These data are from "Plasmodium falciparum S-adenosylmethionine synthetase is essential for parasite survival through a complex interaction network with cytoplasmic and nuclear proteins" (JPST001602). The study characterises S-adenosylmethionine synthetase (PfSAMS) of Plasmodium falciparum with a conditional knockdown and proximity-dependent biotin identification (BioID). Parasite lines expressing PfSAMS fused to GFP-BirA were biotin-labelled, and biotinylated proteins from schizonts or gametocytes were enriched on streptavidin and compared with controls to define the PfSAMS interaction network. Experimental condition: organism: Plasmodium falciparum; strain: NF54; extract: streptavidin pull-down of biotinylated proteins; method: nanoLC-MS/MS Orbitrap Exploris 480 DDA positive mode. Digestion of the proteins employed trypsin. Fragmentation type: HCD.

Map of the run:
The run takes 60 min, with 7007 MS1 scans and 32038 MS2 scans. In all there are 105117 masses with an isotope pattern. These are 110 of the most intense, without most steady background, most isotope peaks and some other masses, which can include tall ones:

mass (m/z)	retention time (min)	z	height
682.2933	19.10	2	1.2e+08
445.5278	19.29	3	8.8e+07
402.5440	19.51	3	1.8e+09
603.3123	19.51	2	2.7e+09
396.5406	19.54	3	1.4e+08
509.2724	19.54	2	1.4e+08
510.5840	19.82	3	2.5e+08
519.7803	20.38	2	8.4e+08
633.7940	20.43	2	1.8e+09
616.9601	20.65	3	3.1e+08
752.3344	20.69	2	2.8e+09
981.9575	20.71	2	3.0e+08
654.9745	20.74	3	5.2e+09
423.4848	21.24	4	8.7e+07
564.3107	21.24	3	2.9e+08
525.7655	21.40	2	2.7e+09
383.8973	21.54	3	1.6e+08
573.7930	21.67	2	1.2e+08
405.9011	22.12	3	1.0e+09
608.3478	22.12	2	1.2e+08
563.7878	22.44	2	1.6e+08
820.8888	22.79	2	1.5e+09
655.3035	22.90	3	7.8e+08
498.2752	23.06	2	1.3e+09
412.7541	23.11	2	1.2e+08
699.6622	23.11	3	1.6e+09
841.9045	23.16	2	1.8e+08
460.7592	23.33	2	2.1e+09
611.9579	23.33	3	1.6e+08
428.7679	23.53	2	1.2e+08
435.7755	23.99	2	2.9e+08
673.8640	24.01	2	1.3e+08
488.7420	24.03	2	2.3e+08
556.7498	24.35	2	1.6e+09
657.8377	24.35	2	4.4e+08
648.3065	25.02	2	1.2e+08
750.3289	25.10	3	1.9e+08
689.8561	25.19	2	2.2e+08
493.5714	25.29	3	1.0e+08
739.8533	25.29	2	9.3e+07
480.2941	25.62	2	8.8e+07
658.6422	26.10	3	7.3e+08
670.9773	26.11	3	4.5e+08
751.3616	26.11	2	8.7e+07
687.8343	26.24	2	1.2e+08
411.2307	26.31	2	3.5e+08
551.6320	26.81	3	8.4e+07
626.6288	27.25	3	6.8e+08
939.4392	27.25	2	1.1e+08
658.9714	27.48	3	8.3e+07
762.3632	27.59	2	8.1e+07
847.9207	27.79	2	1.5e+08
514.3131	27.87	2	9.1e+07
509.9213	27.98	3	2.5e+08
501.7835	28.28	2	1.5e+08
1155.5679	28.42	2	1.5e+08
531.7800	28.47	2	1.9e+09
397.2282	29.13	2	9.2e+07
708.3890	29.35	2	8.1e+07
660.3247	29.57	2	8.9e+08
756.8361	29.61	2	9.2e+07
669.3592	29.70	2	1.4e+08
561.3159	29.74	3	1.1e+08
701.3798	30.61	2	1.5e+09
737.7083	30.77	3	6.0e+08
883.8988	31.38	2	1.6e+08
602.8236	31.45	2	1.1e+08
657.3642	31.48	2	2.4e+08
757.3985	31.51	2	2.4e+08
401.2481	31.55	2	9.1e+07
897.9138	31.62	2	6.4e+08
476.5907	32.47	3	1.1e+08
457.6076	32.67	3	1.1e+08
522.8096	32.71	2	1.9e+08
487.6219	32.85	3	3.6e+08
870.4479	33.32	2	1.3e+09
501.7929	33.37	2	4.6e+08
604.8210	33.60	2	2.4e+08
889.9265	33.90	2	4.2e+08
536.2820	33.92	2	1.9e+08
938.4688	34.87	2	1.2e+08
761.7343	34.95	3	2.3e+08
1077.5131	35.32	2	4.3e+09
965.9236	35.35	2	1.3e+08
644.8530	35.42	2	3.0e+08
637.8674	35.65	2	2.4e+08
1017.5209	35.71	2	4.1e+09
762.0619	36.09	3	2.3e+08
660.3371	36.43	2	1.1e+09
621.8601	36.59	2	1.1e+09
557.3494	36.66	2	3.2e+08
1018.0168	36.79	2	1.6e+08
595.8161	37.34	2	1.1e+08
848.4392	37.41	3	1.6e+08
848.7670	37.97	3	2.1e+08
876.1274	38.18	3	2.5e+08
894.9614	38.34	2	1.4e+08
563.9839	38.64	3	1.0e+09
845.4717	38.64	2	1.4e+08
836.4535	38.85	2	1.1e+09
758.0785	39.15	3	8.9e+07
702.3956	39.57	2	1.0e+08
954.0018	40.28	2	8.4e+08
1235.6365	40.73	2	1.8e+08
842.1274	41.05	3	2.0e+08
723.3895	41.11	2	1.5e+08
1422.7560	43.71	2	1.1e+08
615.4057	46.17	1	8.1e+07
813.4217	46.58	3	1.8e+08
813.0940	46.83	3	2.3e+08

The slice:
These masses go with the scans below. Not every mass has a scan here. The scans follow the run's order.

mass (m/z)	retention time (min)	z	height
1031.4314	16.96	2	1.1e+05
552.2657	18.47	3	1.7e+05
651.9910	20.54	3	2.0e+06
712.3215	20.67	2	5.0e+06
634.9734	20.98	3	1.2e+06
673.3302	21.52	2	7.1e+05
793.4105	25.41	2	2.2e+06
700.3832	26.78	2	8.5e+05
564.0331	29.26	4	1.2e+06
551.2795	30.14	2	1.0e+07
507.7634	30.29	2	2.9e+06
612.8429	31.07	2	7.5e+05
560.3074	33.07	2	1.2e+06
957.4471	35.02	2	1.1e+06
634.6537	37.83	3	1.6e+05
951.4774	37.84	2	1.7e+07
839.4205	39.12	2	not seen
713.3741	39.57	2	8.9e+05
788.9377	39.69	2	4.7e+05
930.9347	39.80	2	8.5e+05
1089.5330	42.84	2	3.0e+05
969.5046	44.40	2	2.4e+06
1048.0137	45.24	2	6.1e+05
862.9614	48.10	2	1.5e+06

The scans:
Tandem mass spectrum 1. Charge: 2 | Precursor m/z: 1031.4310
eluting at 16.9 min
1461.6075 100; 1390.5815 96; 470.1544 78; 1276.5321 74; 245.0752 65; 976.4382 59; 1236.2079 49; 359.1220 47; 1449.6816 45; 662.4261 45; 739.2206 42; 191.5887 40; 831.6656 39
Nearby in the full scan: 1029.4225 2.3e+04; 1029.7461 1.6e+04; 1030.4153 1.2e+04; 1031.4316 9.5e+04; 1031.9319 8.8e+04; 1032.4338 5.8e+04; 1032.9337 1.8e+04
Interpreted peaks:
* 976.4382 = y8
* 1276.5321 = y11
* 1390.5815 = y12
* 1461.6075 = y13
* 359.1220 = b3
* 470.1544 = b4-H2O
Interpretation: ENDELANGNEENENDEVK
Assignment confidence: 0.90

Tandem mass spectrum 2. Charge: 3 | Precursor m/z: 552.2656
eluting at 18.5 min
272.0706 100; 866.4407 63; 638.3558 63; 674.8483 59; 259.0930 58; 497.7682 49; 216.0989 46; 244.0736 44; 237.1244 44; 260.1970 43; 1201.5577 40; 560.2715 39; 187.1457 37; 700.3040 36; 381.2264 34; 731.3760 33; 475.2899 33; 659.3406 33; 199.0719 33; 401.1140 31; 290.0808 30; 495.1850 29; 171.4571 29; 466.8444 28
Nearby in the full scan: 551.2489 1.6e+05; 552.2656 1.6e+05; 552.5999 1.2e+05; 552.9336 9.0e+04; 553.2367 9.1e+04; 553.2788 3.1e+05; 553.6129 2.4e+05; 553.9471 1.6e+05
Interpreted peaks:
* 260.1970 = y2
* 475.2899 = y4
* 638.3558 = y5
* 866.4407 = y7
* 497.7682 = y8++
* 290.0808 = b2
* 674.8483 = y11-NH3++
* 272.0706 = b2-H2O
* 401.1140 = b3-H2O
* 216.0989 = internal NT
* 259.0930 = internal EE
Interpretation: EC(cam)EELKNNYNTIK
Assignment confidence: 0.99

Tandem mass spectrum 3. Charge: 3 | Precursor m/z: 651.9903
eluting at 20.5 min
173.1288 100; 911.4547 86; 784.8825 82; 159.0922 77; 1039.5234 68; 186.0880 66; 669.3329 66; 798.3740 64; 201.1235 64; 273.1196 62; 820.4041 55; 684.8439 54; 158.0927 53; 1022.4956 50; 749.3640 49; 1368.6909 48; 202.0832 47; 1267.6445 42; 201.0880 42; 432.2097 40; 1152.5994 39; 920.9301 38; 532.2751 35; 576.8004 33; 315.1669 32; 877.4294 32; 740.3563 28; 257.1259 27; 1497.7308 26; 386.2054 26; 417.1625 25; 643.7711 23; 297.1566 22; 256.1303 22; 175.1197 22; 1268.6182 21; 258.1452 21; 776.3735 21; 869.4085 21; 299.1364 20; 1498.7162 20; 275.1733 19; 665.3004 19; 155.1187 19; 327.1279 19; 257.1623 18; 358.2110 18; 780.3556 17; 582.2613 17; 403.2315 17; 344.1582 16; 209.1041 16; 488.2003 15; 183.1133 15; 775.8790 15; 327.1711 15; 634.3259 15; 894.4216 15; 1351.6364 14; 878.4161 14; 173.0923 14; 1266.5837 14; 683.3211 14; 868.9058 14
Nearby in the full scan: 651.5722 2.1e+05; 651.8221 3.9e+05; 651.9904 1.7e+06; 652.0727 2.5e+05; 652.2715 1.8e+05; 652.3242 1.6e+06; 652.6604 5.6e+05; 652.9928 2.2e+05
Interpreted peaks:
* 275.1733 = y2
* 403.2315 = y3
* 532.2751 = y4
* 669.3329 = y5
* 798.3740 = y6
* 911.4547 = y7
* 1039.5234 = y8
* 1152.5994 = y9
* 576.8004 = y9++
* 1267.6445 = y10
* 634.3259 = y10++
* 1368.6909 = y11
* 684.8439 = y11++
* 1497.7308 = y12
* 749.3640 = y12++
* 784.8825 = y13++
* 820.4041 = y14++
* 877.4294 = y15++
* 920.9301 = y16++
* 201.1235 = b2
* 315.1669 = b3
* 386.2054 = b4
* 776.3735 = b14++
* 257.1623 = y2-H2O
* 258.1452 = y2-NH3
* 780.3556 = y6-H2O
* 894.4216 = y7-NH3
* 1022.4956 = y8-NH3
* 1351.6364 = y11-NH3
* 740.3563 = y12-H2O++
* 775.8790 = y13-H2O++
* 868.9058 = y15-NH3++
* 183.1133 = b2-H2O
* 297.1566 = b3-H2O
* 1268.6182 = b12-NH3
* 173.1288 = a2
* 358.2110 = a4
* 158.0927 = internal NA-CO
* 173.0923 = internal AE-CO
* 186.0880 = internal NA
* 201.0880 = internal AE
* 202.0832 = internal SN
* 257.1259 = internal QQ
* 273.1196 = internal SNA
* 344.1582 = internal SNAA
* 417.1625 = internal AETD
* 869.4085 = y15-NH3++ isotope
Interpretation: LSNAAETDIQLEHEQQK
Assignment confidence: 0.99

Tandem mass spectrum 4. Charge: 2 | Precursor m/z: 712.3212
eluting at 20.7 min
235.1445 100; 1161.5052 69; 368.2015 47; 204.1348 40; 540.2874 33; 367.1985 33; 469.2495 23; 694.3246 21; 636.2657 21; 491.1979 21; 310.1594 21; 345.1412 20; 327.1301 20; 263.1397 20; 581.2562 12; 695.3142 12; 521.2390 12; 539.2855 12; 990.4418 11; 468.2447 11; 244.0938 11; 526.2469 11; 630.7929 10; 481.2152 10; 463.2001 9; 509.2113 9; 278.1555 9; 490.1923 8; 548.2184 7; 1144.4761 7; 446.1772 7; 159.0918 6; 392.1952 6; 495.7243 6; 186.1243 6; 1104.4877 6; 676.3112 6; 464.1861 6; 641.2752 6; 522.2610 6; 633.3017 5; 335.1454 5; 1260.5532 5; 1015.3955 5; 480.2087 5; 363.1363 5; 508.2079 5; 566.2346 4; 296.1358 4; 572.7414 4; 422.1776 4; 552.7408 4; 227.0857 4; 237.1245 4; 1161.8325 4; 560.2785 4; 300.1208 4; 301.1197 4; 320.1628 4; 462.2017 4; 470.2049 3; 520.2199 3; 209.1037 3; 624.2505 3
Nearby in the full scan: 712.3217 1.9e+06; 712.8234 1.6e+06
Interpreted peaks:
* 278.1555 = y2
* 392.1952 = y3
* 521.2390 = y4
* 636.2657 = y5
* 990.4418 = y6
* 495.7243 = y6++
* 1104.4877 = y7
* 552.7408 = y7++
* 1161.5052 = y8
* 581.2562 = y8++
* 1260.5532 = y9
* 630.7929 = y9++
* 263.1397 = b2
* 320.1628 = b3
* 1144.4761 = y8-NH3
* 572.7414 = y8-NH3++
* 508.2079 = b7-NH3++
* 235.1445 = a2
* 526.2469 = internal GNK(bio)
* 641.2752 = internal GNK(bio)D
Interpretation: YVGNK(bio)DENMK
Assignment confidence: 0.90

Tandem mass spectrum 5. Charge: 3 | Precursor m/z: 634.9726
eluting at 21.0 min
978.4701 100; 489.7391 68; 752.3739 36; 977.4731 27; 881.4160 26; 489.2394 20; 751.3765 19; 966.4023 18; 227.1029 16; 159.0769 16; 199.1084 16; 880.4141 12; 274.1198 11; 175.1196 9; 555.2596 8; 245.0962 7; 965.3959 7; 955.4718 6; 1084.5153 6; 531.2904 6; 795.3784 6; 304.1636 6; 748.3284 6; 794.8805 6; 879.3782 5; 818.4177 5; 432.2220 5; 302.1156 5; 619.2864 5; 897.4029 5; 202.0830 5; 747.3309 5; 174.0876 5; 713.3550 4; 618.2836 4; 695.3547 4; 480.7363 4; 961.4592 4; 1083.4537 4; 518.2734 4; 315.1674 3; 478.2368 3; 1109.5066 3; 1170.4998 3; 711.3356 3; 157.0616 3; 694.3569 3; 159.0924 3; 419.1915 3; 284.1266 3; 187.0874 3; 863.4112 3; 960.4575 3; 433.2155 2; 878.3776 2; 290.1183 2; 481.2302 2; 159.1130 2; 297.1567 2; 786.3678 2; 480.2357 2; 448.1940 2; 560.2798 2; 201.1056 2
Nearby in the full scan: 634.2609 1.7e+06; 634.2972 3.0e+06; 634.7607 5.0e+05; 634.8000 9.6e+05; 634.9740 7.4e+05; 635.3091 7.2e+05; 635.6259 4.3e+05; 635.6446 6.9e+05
Interpreted peaks:
* 175.1196 = y1
* 518.2734 = y4
* 818.4177 = y7
* 955.4718 = y8
* 1084.5153 = y9
* 713.3550 = y12++
* 794.8805 = y13++
* 202.0830 = b2
* 315.1674 = b3
* 478.2368 = b4
* 786.3678 = y13-NH3++
* 297.1567 = b3-H2O
* 174.0876 = a2
* 795.3784 = y13++ isotope
Interpretation: NSLYNNIEHSNVTQNR
Assignment confidence: 0.90
Likely co-fragmented peptide: SAMPEGYVQER [z=2] - b2 159.0769, b3 290.1183, y2 304.1636, y3 432.2220, y4 531.2904, y5 694.3569, y6 751.3765, y7 880.4141, y8 977.4731

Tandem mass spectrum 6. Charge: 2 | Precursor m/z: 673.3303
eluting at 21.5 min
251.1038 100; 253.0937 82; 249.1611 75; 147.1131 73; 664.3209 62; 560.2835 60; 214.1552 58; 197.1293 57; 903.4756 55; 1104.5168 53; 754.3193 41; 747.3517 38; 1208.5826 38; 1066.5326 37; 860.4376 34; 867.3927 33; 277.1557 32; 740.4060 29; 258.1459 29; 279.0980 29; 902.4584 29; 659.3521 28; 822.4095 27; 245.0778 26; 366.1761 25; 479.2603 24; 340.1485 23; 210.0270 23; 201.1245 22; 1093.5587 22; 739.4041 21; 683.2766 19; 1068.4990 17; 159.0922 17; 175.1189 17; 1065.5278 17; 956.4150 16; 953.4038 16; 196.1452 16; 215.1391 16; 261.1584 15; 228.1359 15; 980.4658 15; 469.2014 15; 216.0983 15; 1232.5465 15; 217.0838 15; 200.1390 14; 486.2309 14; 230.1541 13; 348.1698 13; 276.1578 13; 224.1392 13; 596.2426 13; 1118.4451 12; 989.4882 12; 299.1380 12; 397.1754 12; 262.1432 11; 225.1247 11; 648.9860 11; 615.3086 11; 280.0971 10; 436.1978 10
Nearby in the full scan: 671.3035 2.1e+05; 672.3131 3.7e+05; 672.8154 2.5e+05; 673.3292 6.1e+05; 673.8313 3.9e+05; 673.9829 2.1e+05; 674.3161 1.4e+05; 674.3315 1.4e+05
Interpreted peaks:
* 147.1131 = y1
* 262.1432 = y2
* 436.1978 = y4
* 596.2426 = y5
* 683.2766 = y6
* 867.3927 = y8
* 980.4658 = y9
* 1093.5587 = y10
* 1208.5826 = y11
* 253.0937 = b2
* 366.1761 = b3
* 479.2603 = b4
* 348.1698 = b3-H2O
* 664.3209 = parent-H2O++
Interpretation: HDLLLASC(cam)SSDK
Assignment confidence: 0.99

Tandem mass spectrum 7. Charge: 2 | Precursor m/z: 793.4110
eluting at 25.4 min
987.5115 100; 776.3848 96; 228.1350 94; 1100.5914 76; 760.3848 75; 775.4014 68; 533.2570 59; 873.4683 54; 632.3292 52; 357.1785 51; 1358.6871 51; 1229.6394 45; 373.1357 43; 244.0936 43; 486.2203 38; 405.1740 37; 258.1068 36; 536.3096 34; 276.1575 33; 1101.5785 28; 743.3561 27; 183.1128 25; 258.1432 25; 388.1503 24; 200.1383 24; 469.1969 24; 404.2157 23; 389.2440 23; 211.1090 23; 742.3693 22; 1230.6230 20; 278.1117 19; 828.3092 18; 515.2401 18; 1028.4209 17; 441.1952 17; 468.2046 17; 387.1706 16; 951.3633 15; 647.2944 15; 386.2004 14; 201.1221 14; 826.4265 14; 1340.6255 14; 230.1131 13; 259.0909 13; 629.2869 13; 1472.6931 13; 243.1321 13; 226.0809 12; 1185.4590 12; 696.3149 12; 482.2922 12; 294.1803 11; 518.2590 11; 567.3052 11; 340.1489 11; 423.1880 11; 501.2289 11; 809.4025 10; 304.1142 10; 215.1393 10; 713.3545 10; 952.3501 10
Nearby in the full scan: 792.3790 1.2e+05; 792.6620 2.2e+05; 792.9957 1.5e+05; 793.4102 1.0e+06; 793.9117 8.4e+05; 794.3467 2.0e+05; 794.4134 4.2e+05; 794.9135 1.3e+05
Interpreted peaks:
* 276.1575 = y2
* 404.2157 = y3
* 533.2570 = y4
* 632.3292 = y5
* 760.3848 = y6
* 873.4683 = y7
* 987.5115 = y8
* 1100.5914 = y9
* 1229.6394 = y10
* 1358.6871 = y11
* 228.1350 = b2
* 357.1785 = b3
* 486.2203 = b4
* 713.3545 = b6
* 826.4265 = b7
* 258.1432 = y2-H2O
* 386.2004 = y3-H2O
* 515.2401 = y4-H2O
* 742.3693 = y6-H2O
* 743.3561 = y6-NH3
* 211.1090 = b2-NH3
* 340.1489 = b3-NH3
* 468.2046 = b4-H2O
* 469.1969 = b4-NH3
* 696.3149 = b6-NH3
* 809.4025 = b7-NH3
* 200.1383 = a2
* 215.1393 = internal EL-CO
* 226.0809 = internal NE-H2O
* 230.1131 = internal EQ-CO
* 243.1321 = internal EL
* 244.0936 = internal NE
* 258.1068 = internal EQ
* 259.0909 = internal EE
* 373.1357 = internal NEE
Interpretation: INEELNIQVEQEK
Assignment confidence: 0.99

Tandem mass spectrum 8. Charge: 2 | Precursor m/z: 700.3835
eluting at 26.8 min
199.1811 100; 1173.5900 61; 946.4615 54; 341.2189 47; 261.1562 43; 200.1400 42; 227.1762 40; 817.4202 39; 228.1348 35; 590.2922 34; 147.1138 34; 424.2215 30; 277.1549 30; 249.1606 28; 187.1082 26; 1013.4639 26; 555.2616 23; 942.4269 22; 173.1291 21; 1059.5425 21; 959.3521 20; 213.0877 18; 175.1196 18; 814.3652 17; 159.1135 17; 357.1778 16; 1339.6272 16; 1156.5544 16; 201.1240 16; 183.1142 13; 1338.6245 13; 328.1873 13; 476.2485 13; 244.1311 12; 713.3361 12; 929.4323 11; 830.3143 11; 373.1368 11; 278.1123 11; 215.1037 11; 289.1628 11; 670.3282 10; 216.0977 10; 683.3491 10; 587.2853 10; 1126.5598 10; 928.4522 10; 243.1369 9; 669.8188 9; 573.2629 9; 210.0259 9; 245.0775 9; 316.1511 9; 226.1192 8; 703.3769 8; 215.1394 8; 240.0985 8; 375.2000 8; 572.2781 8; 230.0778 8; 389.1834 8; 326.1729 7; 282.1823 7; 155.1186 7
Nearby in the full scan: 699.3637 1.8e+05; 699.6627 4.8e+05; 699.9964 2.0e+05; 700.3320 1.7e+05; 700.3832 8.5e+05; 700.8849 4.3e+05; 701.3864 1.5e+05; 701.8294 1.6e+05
Interpreted peaks:
* 147.1138 = y1
* 261.1562 = y2
* 375.2000 = y3
* 476.2485 = y4
* 590.2922 = y5
* 703.3769 = y6
* 817.4202 = y7
* 946.4615 = y8
* 1059.5425 = y9
* 1173.5900 = y10
* 227.1762 = b2
* 341.2189 = b3
* 244.1311 = y2-NH3
* 572.2781 = y5-H2O
* 573.2629 = y5-NH3
* 928.4522 = y8-H2O
* 929.4323 = y8-NH3
* 1156.5544 = y10-NH3
* 199.1811 = a2
* 200.1400 = internal IN-CO
* 215.1394 = internal LE-CO
* 216.0977 = internal NT
* 228.1348 = internal IN
* 243.1369 = internal LE
* 357.1778 = internal NLE
Interpretation: IINLENINTNNK
Assignment confidence: 0.99

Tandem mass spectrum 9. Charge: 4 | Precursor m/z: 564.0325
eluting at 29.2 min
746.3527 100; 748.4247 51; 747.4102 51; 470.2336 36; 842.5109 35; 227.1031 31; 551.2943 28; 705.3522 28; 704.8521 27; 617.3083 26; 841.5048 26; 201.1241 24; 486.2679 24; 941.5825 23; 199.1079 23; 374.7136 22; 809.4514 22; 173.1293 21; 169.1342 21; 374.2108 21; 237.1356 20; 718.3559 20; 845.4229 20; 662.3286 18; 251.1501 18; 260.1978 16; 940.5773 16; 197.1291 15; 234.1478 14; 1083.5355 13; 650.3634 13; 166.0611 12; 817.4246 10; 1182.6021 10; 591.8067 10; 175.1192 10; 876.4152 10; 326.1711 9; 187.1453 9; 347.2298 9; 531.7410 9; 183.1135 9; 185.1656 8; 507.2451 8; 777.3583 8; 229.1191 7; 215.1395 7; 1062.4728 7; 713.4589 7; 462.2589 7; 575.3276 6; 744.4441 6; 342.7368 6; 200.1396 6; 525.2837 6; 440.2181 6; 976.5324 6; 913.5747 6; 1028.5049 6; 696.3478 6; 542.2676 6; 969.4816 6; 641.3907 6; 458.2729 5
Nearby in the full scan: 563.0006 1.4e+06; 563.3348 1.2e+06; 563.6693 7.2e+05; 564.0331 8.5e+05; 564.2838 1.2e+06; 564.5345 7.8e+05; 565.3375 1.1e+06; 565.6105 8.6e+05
Interpreted peaks:
* 234.1478 = y2
* 347.2298 = y3
* 462.2589 = y4
* 809.4514 = y7
* 969.4816 = y8
* 1083.5355 = y9
* 542.2676 = y9++
* 1182.6021 = y10
* 591.8067 = y10++
* 704.8521 = y12++
* 470.2336 = y12+++
* 486.2679 = b4
* 617.3083 = b5
* 746.3527 = b6
* 845.4229 = b7
* 696.3478 = y12-NH3++
* 458.2729 = a4
* 718.3559 = a6
* 817.4246 = a7
* 326.1711 = internal EVP
* 440.2181 = internal PEVN
* 705.3522 = y12++ isotope
Interpretation: RESIMEVPEVNC(cam)PHIDISK
Assignment confidence: 0.99

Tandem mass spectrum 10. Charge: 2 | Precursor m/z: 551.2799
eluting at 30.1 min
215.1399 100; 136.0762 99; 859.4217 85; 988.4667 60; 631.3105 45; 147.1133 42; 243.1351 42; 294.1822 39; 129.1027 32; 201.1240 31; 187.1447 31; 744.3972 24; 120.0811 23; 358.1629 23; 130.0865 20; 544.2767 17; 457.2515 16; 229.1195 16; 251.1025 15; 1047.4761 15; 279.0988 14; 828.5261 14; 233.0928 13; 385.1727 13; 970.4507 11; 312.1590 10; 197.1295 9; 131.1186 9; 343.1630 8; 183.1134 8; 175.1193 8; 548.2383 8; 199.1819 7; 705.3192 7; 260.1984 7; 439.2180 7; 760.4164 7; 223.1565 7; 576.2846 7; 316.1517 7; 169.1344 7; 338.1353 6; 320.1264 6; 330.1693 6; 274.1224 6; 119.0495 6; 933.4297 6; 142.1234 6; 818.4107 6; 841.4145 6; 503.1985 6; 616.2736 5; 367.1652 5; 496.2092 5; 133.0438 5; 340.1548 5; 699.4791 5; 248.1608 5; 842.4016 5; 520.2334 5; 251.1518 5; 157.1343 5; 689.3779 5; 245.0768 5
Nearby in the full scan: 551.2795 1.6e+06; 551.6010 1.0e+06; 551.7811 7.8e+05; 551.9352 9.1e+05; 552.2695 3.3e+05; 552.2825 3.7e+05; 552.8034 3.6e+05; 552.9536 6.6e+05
Interpreted peaks:
* 147.1133 = y1
* 294.1822 = y2
* 544.2767 = y4
* 631.3105 = y5
* 744.3972 = y6
* 859.4217 = y7
* 988.4667 = y8
* 243.1351 = b2
* 358.1629 = b3
* 129.1027 = y1-H2O
* 130.0865 = y1-NH3
* 841.4145 = y7-H2O
* 842.4016 = y7-NH3
* 970.4507 = y8-H2O
* 340.1548 = b3-H2O
* 215.1399 = a2
* 330.1693 = a3
* 183.1134 = internal IS-H2O
* 201.1240 = internal IS
* 229.1195 = internal DI
* 233.0928 = internal SY-H2O
* 245.0768 = internal ED
* 251.1025 = internal SY
* 316.1517 = internal DIS
* 320.1264 = internal SSY-H2O
* 338.1353 = internal SSY
* 120.0811 = F immonium
* 136.0762 = Y immonium
Interpretation: IEDISSYFK
Assignment confidence: 0.99
Likely co-fragmented peptide: YDLTLNDIEHYEK [z=3] - b2 279.0988, y3 439.2180, y5 705.3192, y6 818.4107, y7 933.4297, y8 1047.4761

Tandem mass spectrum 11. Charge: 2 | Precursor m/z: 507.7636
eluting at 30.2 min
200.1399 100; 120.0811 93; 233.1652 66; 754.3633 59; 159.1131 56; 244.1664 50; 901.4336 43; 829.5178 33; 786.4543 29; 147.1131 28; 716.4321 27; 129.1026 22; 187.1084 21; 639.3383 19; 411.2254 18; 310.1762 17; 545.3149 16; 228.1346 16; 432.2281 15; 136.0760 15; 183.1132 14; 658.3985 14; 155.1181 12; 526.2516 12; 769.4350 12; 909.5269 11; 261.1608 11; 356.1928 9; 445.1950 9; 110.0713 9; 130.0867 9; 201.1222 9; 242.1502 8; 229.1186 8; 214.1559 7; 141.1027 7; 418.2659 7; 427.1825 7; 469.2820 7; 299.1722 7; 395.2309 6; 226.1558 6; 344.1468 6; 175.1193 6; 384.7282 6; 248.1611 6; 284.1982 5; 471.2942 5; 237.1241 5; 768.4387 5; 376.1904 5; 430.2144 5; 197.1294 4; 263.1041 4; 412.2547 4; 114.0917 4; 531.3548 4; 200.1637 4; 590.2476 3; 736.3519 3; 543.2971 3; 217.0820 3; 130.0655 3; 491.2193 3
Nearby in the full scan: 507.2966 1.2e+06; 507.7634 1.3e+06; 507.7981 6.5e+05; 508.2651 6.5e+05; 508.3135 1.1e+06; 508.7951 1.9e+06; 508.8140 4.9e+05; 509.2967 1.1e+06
Interpreted peaks:
* 147.1131 = y1
* 310.1762 = y2
* 411.2254 = y3
* 526.2516 = y4
* 639.3383 = y5
* 754.3633 = y6
* 901.4336 = y7
* 261.1608 = b2
* 376.1904 = b3
* 129.1026 = y1-H2O
* 130.0867 = y1-NH3
* 736.3519 = y6-H2O
* 233.1652 = a2
* 344.1468 = internal DLD
* 445.1950 = internal DLDT
* 491.2193 = internal FDLD
* 120.0811 = F immonium
* 136.0760 = Y immonium
Interpretation: LFDLDTYK
Assignment confidence: 0.99
Likely co-fragmented peptide: NIQIIGMPK [z=2] - b2 228.1346, y2 244.1664, b3 356.1928, y4 432.2281, b4 469.2820, y5 545.3149, y6 658.3985, y7 786.4543

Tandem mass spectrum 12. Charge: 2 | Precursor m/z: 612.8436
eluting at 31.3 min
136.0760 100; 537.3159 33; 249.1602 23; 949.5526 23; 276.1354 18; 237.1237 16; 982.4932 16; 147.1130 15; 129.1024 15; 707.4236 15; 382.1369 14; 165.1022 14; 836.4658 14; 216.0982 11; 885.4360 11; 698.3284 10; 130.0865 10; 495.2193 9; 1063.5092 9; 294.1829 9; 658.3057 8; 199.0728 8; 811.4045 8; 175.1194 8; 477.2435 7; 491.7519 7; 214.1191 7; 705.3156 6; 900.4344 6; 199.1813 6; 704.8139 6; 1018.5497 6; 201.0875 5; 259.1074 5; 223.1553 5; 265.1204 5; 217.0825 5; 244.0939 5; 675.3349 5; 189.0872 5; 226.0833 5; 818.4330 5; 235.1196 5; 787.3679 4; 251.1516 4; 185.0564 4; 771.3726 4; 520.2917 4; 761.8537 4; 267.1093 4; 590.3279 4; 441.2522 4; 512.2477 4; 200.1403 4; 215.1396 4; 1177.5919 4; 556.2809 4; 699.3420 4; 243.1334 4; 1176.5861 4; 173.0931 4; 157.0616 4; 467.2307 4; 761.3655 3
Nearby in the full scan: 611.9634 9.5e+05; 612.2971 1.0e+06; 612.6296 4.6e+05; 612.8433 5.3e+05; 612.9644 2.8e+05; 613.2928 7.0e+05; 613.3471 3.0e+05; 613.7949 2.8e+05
Interpreted peaks:
* 175.1194 = y1
* 537.3159 = y5
* 707.4236 = y7
* 836.4658 = y8
* 949.5526 = y9
* 276.1354 = b2
* 520.2917 = y5-NH3
* 259.1074 = b2-NH3
Interpretation: FQLEGIPPAPR
Assignment confidence: 0.99
Likely co-fragmented peptide: NEPSEIDFFK [z=2] - y1 147.1130, b2 244.0939, y2 294.1829, y3 441.2522, y4 556.2809, y7 885.4360, y8 982.4932

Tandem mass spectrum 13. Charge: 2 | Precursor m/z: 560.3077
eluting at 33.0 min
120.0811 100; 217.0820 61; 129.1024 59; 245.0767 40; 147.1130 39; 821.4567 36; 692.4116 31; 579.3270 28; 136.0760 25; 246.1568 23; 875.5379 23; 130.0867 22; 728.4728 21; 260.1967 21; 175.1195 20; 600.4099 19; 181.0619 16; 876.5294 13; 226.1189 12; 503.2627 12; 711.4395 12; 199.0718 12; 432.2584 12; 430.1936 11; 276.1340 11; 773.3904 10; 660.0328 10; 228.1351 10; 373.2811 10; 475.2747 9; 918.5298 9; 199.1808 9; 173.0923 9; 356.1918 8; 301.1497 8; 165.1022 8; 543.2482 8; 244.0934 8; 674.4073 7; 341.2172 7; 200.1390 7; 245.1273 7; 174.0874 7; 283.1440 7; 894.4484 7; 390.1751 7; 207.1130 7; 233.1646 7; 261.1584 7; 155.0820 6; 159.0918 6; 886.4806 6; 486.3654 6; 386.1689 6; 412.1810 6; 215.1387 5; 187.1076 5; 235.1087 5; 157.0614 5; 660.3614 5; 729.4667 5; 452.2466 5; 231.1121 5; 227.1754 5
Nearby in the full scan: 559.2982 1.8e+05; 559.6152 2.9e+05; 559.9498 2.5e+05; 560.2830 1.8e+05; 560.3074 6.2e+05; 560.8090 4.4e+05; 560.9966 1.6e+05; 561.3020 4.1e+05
Interpreted peaks:
* 147.1130 = y1
* 260.1967 = y2
* 373.2811 = y3
* 486.3654 = y4
* 600.4099 = y5
* 728.4728 = y6
* 875.5379 = y7
* 245.0767 = b2
* 129.1024 = y1-H2O
* 130.0867 = y1-NH3
* 711.4395 = y6-NH3
* 217.0820 = a2
* 341.2172 = internal NLI
* 356.1918 = internal QNL
* 390.1751 = internal FQN
* 503.2627 = internal FQNL
* 120.0811 = F immonium
Interpretation: DEFQNLILK
Assignment confidence: 0.99

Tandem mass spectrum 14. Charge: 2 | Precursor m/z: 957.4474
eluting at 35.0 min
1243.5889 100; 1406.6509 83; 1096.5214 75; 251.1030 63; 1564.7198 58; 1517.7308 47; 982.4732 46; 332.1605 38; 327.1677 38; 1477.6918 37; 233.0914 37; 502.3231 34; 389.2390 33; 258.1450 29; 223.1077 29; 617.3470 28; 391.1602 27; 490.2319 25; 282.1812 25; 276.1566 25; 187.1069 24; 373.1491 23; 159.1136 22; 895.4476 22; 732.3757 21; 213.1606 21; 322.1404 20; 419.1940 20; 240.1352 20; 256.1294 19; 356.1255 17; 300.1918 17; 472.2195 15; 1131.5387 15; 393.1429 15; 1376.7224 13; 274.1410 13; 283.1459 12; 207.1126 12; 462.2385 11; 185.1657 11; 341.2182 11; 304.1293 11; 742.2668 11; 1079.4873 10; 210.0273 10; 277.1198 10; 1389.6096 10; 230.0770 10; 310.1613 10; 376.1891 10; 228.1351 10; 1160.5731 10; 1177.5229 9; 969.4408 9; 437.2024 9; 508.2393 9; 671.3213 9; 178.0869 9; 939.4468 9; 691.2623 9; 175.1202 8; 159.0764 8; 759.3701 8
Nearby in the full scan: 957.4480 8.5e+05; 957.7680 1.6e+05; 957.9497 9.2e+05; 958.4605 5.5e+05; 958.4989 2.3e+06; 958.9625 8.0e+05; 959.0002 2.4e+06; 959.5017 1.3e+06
Interpreted peaks:
* 276.1566 = y2
* 389.2390 = y3
* 502.3231 = y4
* 617.3470 = y5
* 732.3757 = y6
* 895.4476 = y7
* 982.4732 = y8
* 1096.5214 = y9
* 1243.5889 = y10
* 1406.6509 = y11
* 1477.6918 = y12
* 1564.7198 = y13
* 251.1030 = b2
* 437.2024 = b4
* 508.2393 = b5
* 258.1450 = y2-H2O
* 1079.4873 = y9-NH3
* 1389.6096 = y11-NH3
* 233.0914 = b2-H2O
* 332.1605 = b3-H2O
* 419.1940 = b4-H2O
* 490.2319 = b5-H2O
* 223.1077 = a2
* 159.0764 = internal SA
* 159.1136 = internal SV-CO
* 187.1069 = internal SV
* 256.1294 = internal SVS-H2O
* 274.1410 = internal SVS
* 304.1293 = internal SAY-H2O
* 322.1404 = internal SAY
Interpretation: YSVSAYFNSYDDIIEK
Assignment confidence: 0.99

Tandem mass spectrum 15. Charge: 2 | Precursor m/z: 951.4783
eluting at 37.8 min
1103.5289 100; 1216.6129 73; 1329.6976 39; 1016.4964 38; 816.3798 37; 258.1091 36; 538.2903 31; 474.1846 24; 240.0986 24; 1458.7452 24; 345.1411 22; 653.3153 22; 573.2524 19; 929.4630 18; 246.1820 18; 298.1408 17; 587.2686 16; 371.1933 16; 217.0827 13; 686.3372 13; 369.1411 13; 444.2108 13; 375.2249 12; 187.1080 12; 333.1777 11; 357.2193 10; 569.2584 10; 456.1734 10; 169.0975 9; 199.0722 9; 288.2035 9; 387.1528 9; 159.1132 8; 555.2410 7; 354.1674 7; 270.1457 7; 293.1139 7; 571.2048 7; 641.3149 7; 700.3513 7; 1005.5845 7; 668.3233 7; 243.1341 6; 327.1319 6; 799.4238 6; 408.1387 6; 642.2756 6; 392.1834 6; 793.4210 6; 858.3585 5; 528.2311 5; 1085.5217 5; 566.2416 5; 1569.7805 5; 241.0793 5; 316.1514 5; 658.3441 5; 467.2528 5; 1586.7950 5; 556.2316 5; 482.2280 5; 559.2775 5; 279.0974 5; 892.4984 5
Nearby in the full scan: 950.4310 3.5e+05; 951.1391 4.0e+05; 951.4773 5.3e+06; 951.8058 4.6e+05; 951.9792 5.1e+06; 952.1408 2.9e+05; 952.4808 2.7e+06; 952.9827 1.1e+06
Interpreted peaks:
* 246.1820 = y2
* 375.2249 = y3
* 538.2903 = y4
* 653.3153 = y5
* 816.3798 = y6
* 929.4630 = y7
* 1016.4964 = y8
* 1103.5289 = y9
* 1216.6129 = y10
* 1329.6976 = y11
* 1458.7452 = y12
* 1586.7950 = y13
* 187.1080 = b2
* 316.1514 = b3
* 444.2108 = b4
* 573.2524 = b5
* 686.3372 = b6
* 799.4238 = b7
* 1085.5217 = y9-H2O
* 1569.7805 = y13-NH3
* 169.0975 = b2-H2O
* 298.1408 = b3-H2O
* 555.2410 = b5-H2O
* 556.2316 = b5-NH3
* 668.3233 = b6-H2O
* 159.1132 = a2
* 658.3441 = a6
* 199.0722 = internal SE-H2O
* 217.0827 = internal SE
* 240.0986 = internal EQ-H2O
* 243.1341 = internal EL
* 258.1091 = internal EQ
* 279.0974 = internal YD
* 293.1139 = internal YE
* 327.1319 = internal SEQ-H2O
* 345.1411 = internal SEQ
* 369.1411 = internal EQE-H2O
* 371.1933 = internal QEL
* 387.1528 = internal EQE
* 392.1834 = internal IYD
* 408.1387 = internal DYE
* 474.1846 = internal SEQE
* 571.2048 = internal YDYE
Interpretation: VSEQELLSSIYDYEVK
Assignment confidence: 0.99

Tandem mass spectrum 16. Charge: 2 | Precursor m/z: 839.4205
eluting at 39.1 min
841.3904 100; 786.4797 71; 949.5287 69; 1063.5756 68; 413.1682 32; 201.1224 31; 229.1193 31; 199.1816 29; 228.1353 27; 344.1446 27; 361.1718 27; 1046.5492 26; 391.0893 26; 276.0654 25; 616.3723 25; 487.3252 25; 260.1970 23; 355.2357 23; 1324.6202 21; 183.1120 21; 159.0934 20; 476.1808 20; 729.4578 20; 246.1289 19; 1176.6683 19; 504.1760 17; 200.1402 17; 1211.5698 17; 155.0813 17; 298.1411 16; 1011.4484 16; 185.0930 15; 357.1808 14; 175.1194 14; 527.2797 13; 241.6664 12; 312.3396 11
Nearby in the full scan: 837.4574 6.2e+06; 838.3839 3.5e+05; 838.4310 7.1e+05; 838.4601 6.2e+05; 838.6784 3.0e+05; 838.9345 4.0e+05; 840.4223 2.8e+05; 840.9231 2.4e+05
Interpreted peaks: no ion series assigned
Interpretation: none found

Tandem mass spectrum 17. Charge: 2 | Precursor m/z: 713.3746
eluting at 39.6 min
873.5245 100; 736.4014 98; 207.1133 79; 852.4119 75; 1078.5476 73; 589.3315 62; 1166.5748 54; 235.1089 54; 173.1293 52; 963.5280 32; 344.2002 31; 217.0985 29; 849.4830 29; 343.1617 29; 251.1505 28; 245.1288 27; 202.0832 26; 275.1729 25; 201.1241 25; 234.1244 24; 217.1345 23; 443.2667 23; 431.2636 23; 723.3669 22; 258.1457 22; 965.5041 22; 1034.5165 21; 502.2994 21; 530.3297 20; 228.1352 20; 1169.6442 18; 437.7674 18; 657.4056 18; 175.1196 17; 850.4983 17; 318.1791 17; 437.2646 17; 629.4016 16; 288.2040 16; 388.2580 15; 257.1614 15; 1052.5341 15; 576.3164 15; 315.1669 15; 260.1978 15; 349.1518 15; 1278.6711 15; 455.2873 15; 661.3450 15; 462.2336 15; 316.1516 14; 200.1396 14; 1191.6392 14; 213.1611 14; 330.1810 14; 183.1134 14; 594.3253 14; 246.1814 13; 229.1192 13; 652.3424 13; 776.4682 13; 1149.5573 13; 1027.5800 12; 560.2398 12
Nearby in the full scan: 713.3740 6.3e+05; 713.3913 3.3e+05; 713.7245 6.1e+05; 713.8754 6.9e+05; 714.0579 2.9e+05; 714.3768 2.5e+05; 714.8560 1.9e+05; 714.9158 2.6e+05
Interpreted peaks:
* 275.1729 = y2
* 388.2580 = y3
* 502.2994 = y4
* 589.3315 = y5
* 736.4014 = y6
* 849.4830 = y7
* 963.5280 = y8
* 1078.5476 = y9
* 1191.6392 = y10
* 1278.6711 = y11
* 235.1089 = b2
* 257.1614 = y2-H2O
* 258.1457 = y2-NH3
* 217.0985 = b2-H2O
* 330.1810 = b3-H2O
* 560.2398 = b5-NH3
* 207.1133 = a2
* 315.1669 = internal SNI
* 316.1516 = internal SID
* 343.1617 = internal IDN
* 349.1518 = internal FSN
* 462.2336 = internal NLFS
Interpretation: FSIDNLFSNIQK
Assignment confidence: 0.99
Likely co-fragmented peptide: HLLETEELSNVPFVVLGNK [z=3] - b2 251.1505, y3 318.1791, y4 431.2636, y5 530.3297, b5 594.3253, y6 629.4016, b6 723.3669, y7 776.4682, b7 852.4119, y8 873.5245, b9 1052.5341, b10 1166.5748

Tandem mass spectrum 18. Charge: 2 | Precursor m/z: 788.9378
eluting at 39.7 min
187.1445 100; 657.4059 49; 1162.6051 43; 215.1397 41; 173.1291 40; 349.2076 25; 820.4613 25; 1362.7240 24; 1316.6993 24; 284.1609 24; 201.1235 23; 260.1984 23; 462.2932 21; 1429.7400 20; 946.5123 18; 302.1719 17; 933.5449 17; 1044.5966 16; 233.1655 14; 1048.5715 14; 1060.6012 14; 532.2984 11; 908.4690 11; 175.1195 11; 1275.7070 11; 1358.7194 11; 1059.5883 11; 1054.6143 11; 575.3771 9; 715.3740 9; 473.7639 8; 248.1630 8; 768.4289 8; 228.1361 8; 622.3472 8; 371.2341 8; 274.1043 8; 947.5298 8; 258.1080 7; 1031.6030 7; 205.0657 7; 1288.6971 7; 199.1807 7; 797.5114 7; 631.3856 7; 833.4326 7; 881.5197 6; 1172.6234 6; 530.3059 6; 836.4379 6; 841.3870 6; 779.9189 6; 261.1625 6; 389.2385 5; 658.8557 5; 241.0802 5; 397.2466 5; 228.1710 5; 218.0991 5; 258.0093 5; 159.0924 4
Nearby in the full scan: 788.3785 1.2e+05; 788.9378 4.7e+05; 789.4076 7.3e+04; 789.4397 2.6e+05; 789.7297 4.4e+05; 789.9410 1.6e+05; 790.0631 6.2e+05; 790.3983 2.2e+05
Interpreted peaks:
* 248.1630 = y2
* 349.2076 = y3
* 462.2932 = y4
* 575.3771 = y5
* 820.4613 = y7
* 933.5449 = y8
* 1048.5715 = y9
* 1162.6051 = y10
* 1275.7070 = y11
* 1362.7240 = y12
* 215.1397 = b2
* 302.1719 = b3
* 284.1609 = b3-H2O
* 397.2466 = b4-H2O
* 187.1445 = a2
* 173.1291 = internal LS-CO
* 201.1235 = internal LS
* 228.1361 = internal LN
Interpretation: TLSLNDLNMIITTK
Assignment confidence: 0.99

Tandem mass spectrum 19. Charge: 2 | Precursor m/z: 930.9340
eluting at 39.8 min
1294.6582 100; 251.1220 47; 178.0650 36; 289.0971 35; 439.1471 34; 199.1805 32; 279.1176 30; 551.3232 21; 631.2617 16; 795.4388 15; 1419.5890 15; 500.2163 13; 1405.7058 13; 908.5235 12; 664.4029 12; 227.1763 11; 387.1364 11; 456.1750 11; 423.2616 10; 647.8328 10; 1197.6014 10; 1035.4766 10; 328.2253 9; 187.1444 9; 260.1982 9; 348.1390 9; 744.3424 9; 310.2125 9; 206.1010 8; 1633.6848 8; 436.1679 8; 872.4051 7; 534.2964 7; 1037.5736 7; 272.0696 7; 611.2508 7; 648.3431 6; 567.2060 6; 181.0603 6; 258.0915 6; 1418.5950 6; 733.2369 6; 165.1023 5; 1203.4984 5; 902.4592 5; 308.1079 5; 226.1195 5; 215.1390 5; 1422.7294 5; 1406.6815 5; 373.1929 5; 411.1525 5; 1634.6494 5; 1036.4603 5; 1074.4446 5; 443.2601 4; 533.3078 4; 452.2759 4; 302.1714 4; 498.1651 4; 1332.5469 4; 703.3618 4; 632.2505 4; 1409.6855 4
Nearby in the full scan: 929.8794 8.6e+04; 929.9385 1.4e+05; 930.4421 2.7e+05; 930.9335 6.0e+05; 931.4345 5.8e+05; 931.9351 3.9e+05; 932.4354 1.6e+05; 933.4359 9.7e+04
Interpreted peaks:
* 260.1982 = y2
* 423.2616 = y3
* 551.3232 = y4
* 664.4029 = y5
* 795.4388 = y6
* 908.5235 = y7
* 1037.5736 = y8
* 1197.6014 = y9
* 1294.6582 = y10
* 647.8328 = y10++
* 1422.7294 = y11
* 279.1176 = b2
* 439.1471 = b3
* 567.2060 = b4
* 533.3078 = y4-H2O
* 534.2964 = y4-NH3
* 1405.7058 = y11-NH3
* 251.1220 = a2
* 411.1525 = a3
* 226.1195 = internal QP
* 258.0915 = internal PC(cam)
* 289.0971 = internal C(cam)Q
* 308.1079 = internal FC(cam)
* 373.1929 = internal MIQ
* 387.1364 = internal PC(cam)E
* 436.1679 = internal FC(cam)Q
* 500.2163 = internal PC(cam)EI
* 631.2617 = internal PC(cam)EIM
* 744.3424 = internal PC(cam)EIMI
Interpretation: MFC(cam)QPC(cam)EIMIQYLK
Assignment confidence: 0.99

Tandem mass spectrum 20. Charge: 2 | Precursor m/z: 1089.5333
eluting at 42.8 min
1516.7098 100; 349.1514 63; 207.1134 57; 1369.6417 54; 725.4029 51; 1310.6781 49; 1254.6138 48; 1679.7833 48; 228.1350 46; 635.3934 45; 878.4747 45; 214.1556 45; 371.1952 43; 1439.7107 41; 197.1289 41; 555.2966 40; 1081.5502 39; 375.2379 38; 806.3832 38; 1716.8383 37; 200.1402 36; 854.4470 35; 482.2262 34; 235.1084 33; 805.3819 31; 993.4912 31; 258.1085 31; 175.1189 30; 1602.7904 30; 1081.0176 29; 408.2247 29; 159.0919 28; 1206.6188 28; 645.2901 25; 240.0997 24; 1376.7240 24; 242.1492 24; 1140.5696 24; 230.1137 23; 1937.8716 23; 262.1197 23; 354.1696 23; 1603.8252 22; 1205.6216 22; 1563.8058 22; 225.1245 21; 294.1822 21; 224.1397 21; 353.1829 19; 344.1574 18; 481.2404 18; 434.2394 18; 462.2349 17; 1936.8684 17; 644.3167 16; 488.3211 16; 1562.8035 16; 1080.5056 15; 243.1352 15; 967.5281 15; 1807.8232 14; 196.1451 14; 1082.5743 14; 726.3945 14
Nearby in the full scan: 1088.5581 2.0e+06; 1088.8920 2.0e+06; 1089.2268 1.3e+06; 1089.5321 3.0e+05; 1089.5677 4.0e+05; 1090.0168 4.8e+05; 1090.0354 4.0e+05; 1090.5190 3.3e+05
Interpreted peaks:
* 294.1822 = y2
* 408.2247 = y3
* 555.2966 = y4
* 725.4029 = y6
* 854.4470 = y7
* 967.5281 = y8
* 1081.5502 = y9
* 1310.6781 = y11
* 1439.7107 = y12
* 1602.7904 = y13
* 1716.8383 = y14
* 235.1084 = b2
* 349.1514 = b3
* 462.2349 = b4
* 207.1134 = a2
* 434.2394 = a4
* 1080.5056 = parent-H2O++
* 1081.0176 = parent-NH3++
* 344.1574 = internal TQN
Interpretation: SFNINYETQNIEGLFNFK
Assignment confidence: 0.99
Likely co-fragmented peptide: QLEQYFDNFDQDFLSLR [z=2] - y1 175.1189, b2 242.1492, b3 371.1952, y3 375.2379, y4 488.3211, y5 635.3934, y7 878.4747, y9 1140.5696, y10 1254.6138, y11 1369.6417, y12 1516.7098, y13 1679.7833, y14 1807.8232, y15 1936.8684

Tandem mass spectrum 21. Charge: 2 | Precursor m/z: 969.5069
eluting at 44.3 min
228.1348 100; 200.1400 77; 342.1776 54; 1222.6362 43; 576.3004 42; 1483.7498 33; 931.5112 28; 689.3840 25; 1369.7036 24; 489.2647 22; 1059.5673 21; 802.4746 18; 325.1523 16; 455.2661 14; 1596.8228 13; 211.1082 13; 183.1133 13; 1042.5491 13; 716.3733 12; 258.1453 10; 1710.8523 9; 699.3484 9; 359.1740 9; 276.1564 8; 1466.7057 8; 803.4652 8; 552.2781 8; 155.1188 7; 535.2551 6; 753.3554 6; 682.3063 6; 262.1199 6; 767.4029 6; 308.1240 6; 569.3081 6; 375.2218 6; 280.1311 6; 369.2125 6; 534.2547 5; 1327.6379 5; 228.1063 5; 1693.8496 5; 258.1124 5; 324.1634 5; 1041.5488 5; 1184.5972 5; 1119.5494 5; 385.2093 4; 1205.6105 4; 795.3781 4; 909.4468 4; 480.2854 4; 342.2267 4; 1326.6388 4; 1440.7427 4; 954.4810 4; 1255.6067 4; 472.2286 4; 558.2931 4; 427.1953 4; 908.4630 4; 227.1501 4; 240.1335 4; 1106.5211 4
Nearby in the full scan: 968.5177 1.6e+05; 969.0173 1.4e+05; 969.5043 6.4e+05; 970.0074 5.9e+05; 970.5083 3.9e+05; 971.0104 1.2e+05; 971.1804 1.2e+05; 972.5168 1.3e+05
Interpreted peaks:
* 276.1564 = y2
* 375.2218 = y3
* 489.2647 = y4
* 576.3004 = y5
* 689.3840 = y6
* 802.4746 = y7
* 931.5112 = y8
* 1059.5673 = y9
* 1222.6362 = y10
* 1369.7036 = y11
* 1483.7498 = y12
* 1596.8228 = y13
* 1710.8523 = y14
* 228.1348 = b2
* 342.1776 = b3
* 455.2661 = b4
* 569.3081 = b5
* 716.3733 = b6
* 258.1453 = y2-H2O
* 558.2931 = y5-H2O
* 1041.5488 = y9-H2O
* 1042.5491 = y9-NH3
* 1205.6105 = y10-NH3
* 1466.7057 = y12-NH3
* 1693.8496 = y14-NH3
* 211.1082 = b2-NH3
* 324.1634 = b3-H2O
* 325.1523 = b3-NH3
* 552.2781 = b5-NH3
* 699.3484 = b6-NH3
* 200.1400 = a2
* 262.1199 = internal NF
* 534.2547 = internal YQEL
Interpretation: NLNLNFYQELLSNVEK
Assignment confidence: 0.99

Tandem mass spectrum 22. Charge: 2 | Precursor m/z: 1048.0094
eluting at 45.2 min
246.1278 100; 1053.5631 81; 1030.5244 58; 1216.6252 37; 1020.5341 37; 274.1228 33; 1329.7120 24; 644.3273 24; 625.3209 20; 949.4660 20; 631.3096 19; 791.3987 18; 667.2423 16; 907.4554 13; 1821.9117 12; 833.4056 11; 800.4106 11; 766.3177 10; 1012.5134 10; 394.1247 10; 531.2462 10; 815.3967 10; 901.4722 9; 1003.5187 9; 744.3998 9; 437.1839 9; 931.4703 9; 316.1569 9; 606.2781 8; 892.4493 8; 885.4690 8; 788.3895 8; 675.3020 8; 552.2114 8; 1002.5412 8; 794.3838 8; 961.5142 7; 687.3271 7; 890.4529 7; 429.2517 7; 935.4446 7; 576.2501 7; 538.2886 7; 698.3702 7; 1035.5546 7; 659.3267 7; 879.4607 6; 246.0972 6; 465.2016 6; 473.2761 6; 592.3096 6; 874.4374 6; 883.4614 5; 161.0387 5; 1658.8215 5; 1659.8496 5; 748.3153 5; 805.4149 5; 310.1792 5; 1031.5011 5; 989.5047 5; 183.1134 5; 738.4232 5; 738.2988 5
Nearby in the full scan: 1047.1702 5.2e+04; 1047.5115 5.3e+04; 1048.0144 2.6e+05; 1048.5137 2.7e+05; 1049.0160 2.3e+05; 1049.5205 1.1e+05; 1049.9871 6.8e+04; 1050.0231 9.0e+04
Interpreted peaks:
* 310.1792 = y2
* 538.2886 = y4
* 625.3209 = y5
* 885.4690 = y7
* 1053.5631 = y9
* 1216.6252 = y10
* 1329.7120 = y11
* 1658.8215 = y14
* 1821.9117 = y15
* 274.1228 = b2
* 437.1839 = b3
* 552.2114 = b4
* 667.2423 = b5
* 766.3177 = b6
* 1035.5546 = y9-H2O
* 246.1278 = a2
* 394.1247 = internal YDD
* 429.2517 = internal PAFL
* 473.2761 = internal VLYP
* 631.3096 = internal PAFLSD
Interpretation: C(cam)IYDDVLYPAFLSDIYK
Assignment confidence: 0.99

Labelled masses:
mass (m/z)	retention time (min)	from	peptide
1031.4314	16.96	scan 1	ENDELANGNEENENDEVK
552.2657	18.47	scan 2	EC(cam)EELKNNYNTIK
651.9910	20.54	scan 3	LSNAAETDIQLEHEQQK
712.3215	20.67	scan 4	YVGNK(bio)DENMK
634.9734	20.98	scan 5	NSLYNNIEHSNVTQNR
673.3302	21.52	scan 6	HDLLLASC(cam)SSDK
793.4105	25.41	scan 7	INEELNIQVEQEK
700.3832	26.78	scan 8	IINLENINTNNK
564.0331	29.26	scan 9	RESIMEVPEVNC(cam)PHIDISK
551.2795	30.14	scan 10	IEDISSYFK
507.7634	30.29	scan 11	LFDLDTYK
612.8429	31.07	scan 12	FQLEGIPPAPR
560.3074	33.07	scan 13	DEFQNLILK
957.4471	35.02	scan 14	YSVSAYFNSYDDIIEK
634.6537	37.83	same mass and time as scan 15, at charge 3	VSEQELLSSIYDYEVK
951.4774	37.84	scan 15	VSEQELLSSIYDYEVK
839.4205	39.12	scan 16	unlabelled
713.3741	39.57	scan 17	FSIDNLFSNIQK
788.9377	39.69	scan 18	TLSLNDLNMIITTK
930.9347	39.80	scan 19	MFC(cam)QPC(cam)EIMIQYLK
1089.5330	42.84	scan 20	SFNINYETQNIEGLFNFK
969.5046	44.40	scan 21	NLNLNFYQELLSNVEK
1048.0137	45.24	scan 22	C(cam)IYDDVLYPAFLSDIYK
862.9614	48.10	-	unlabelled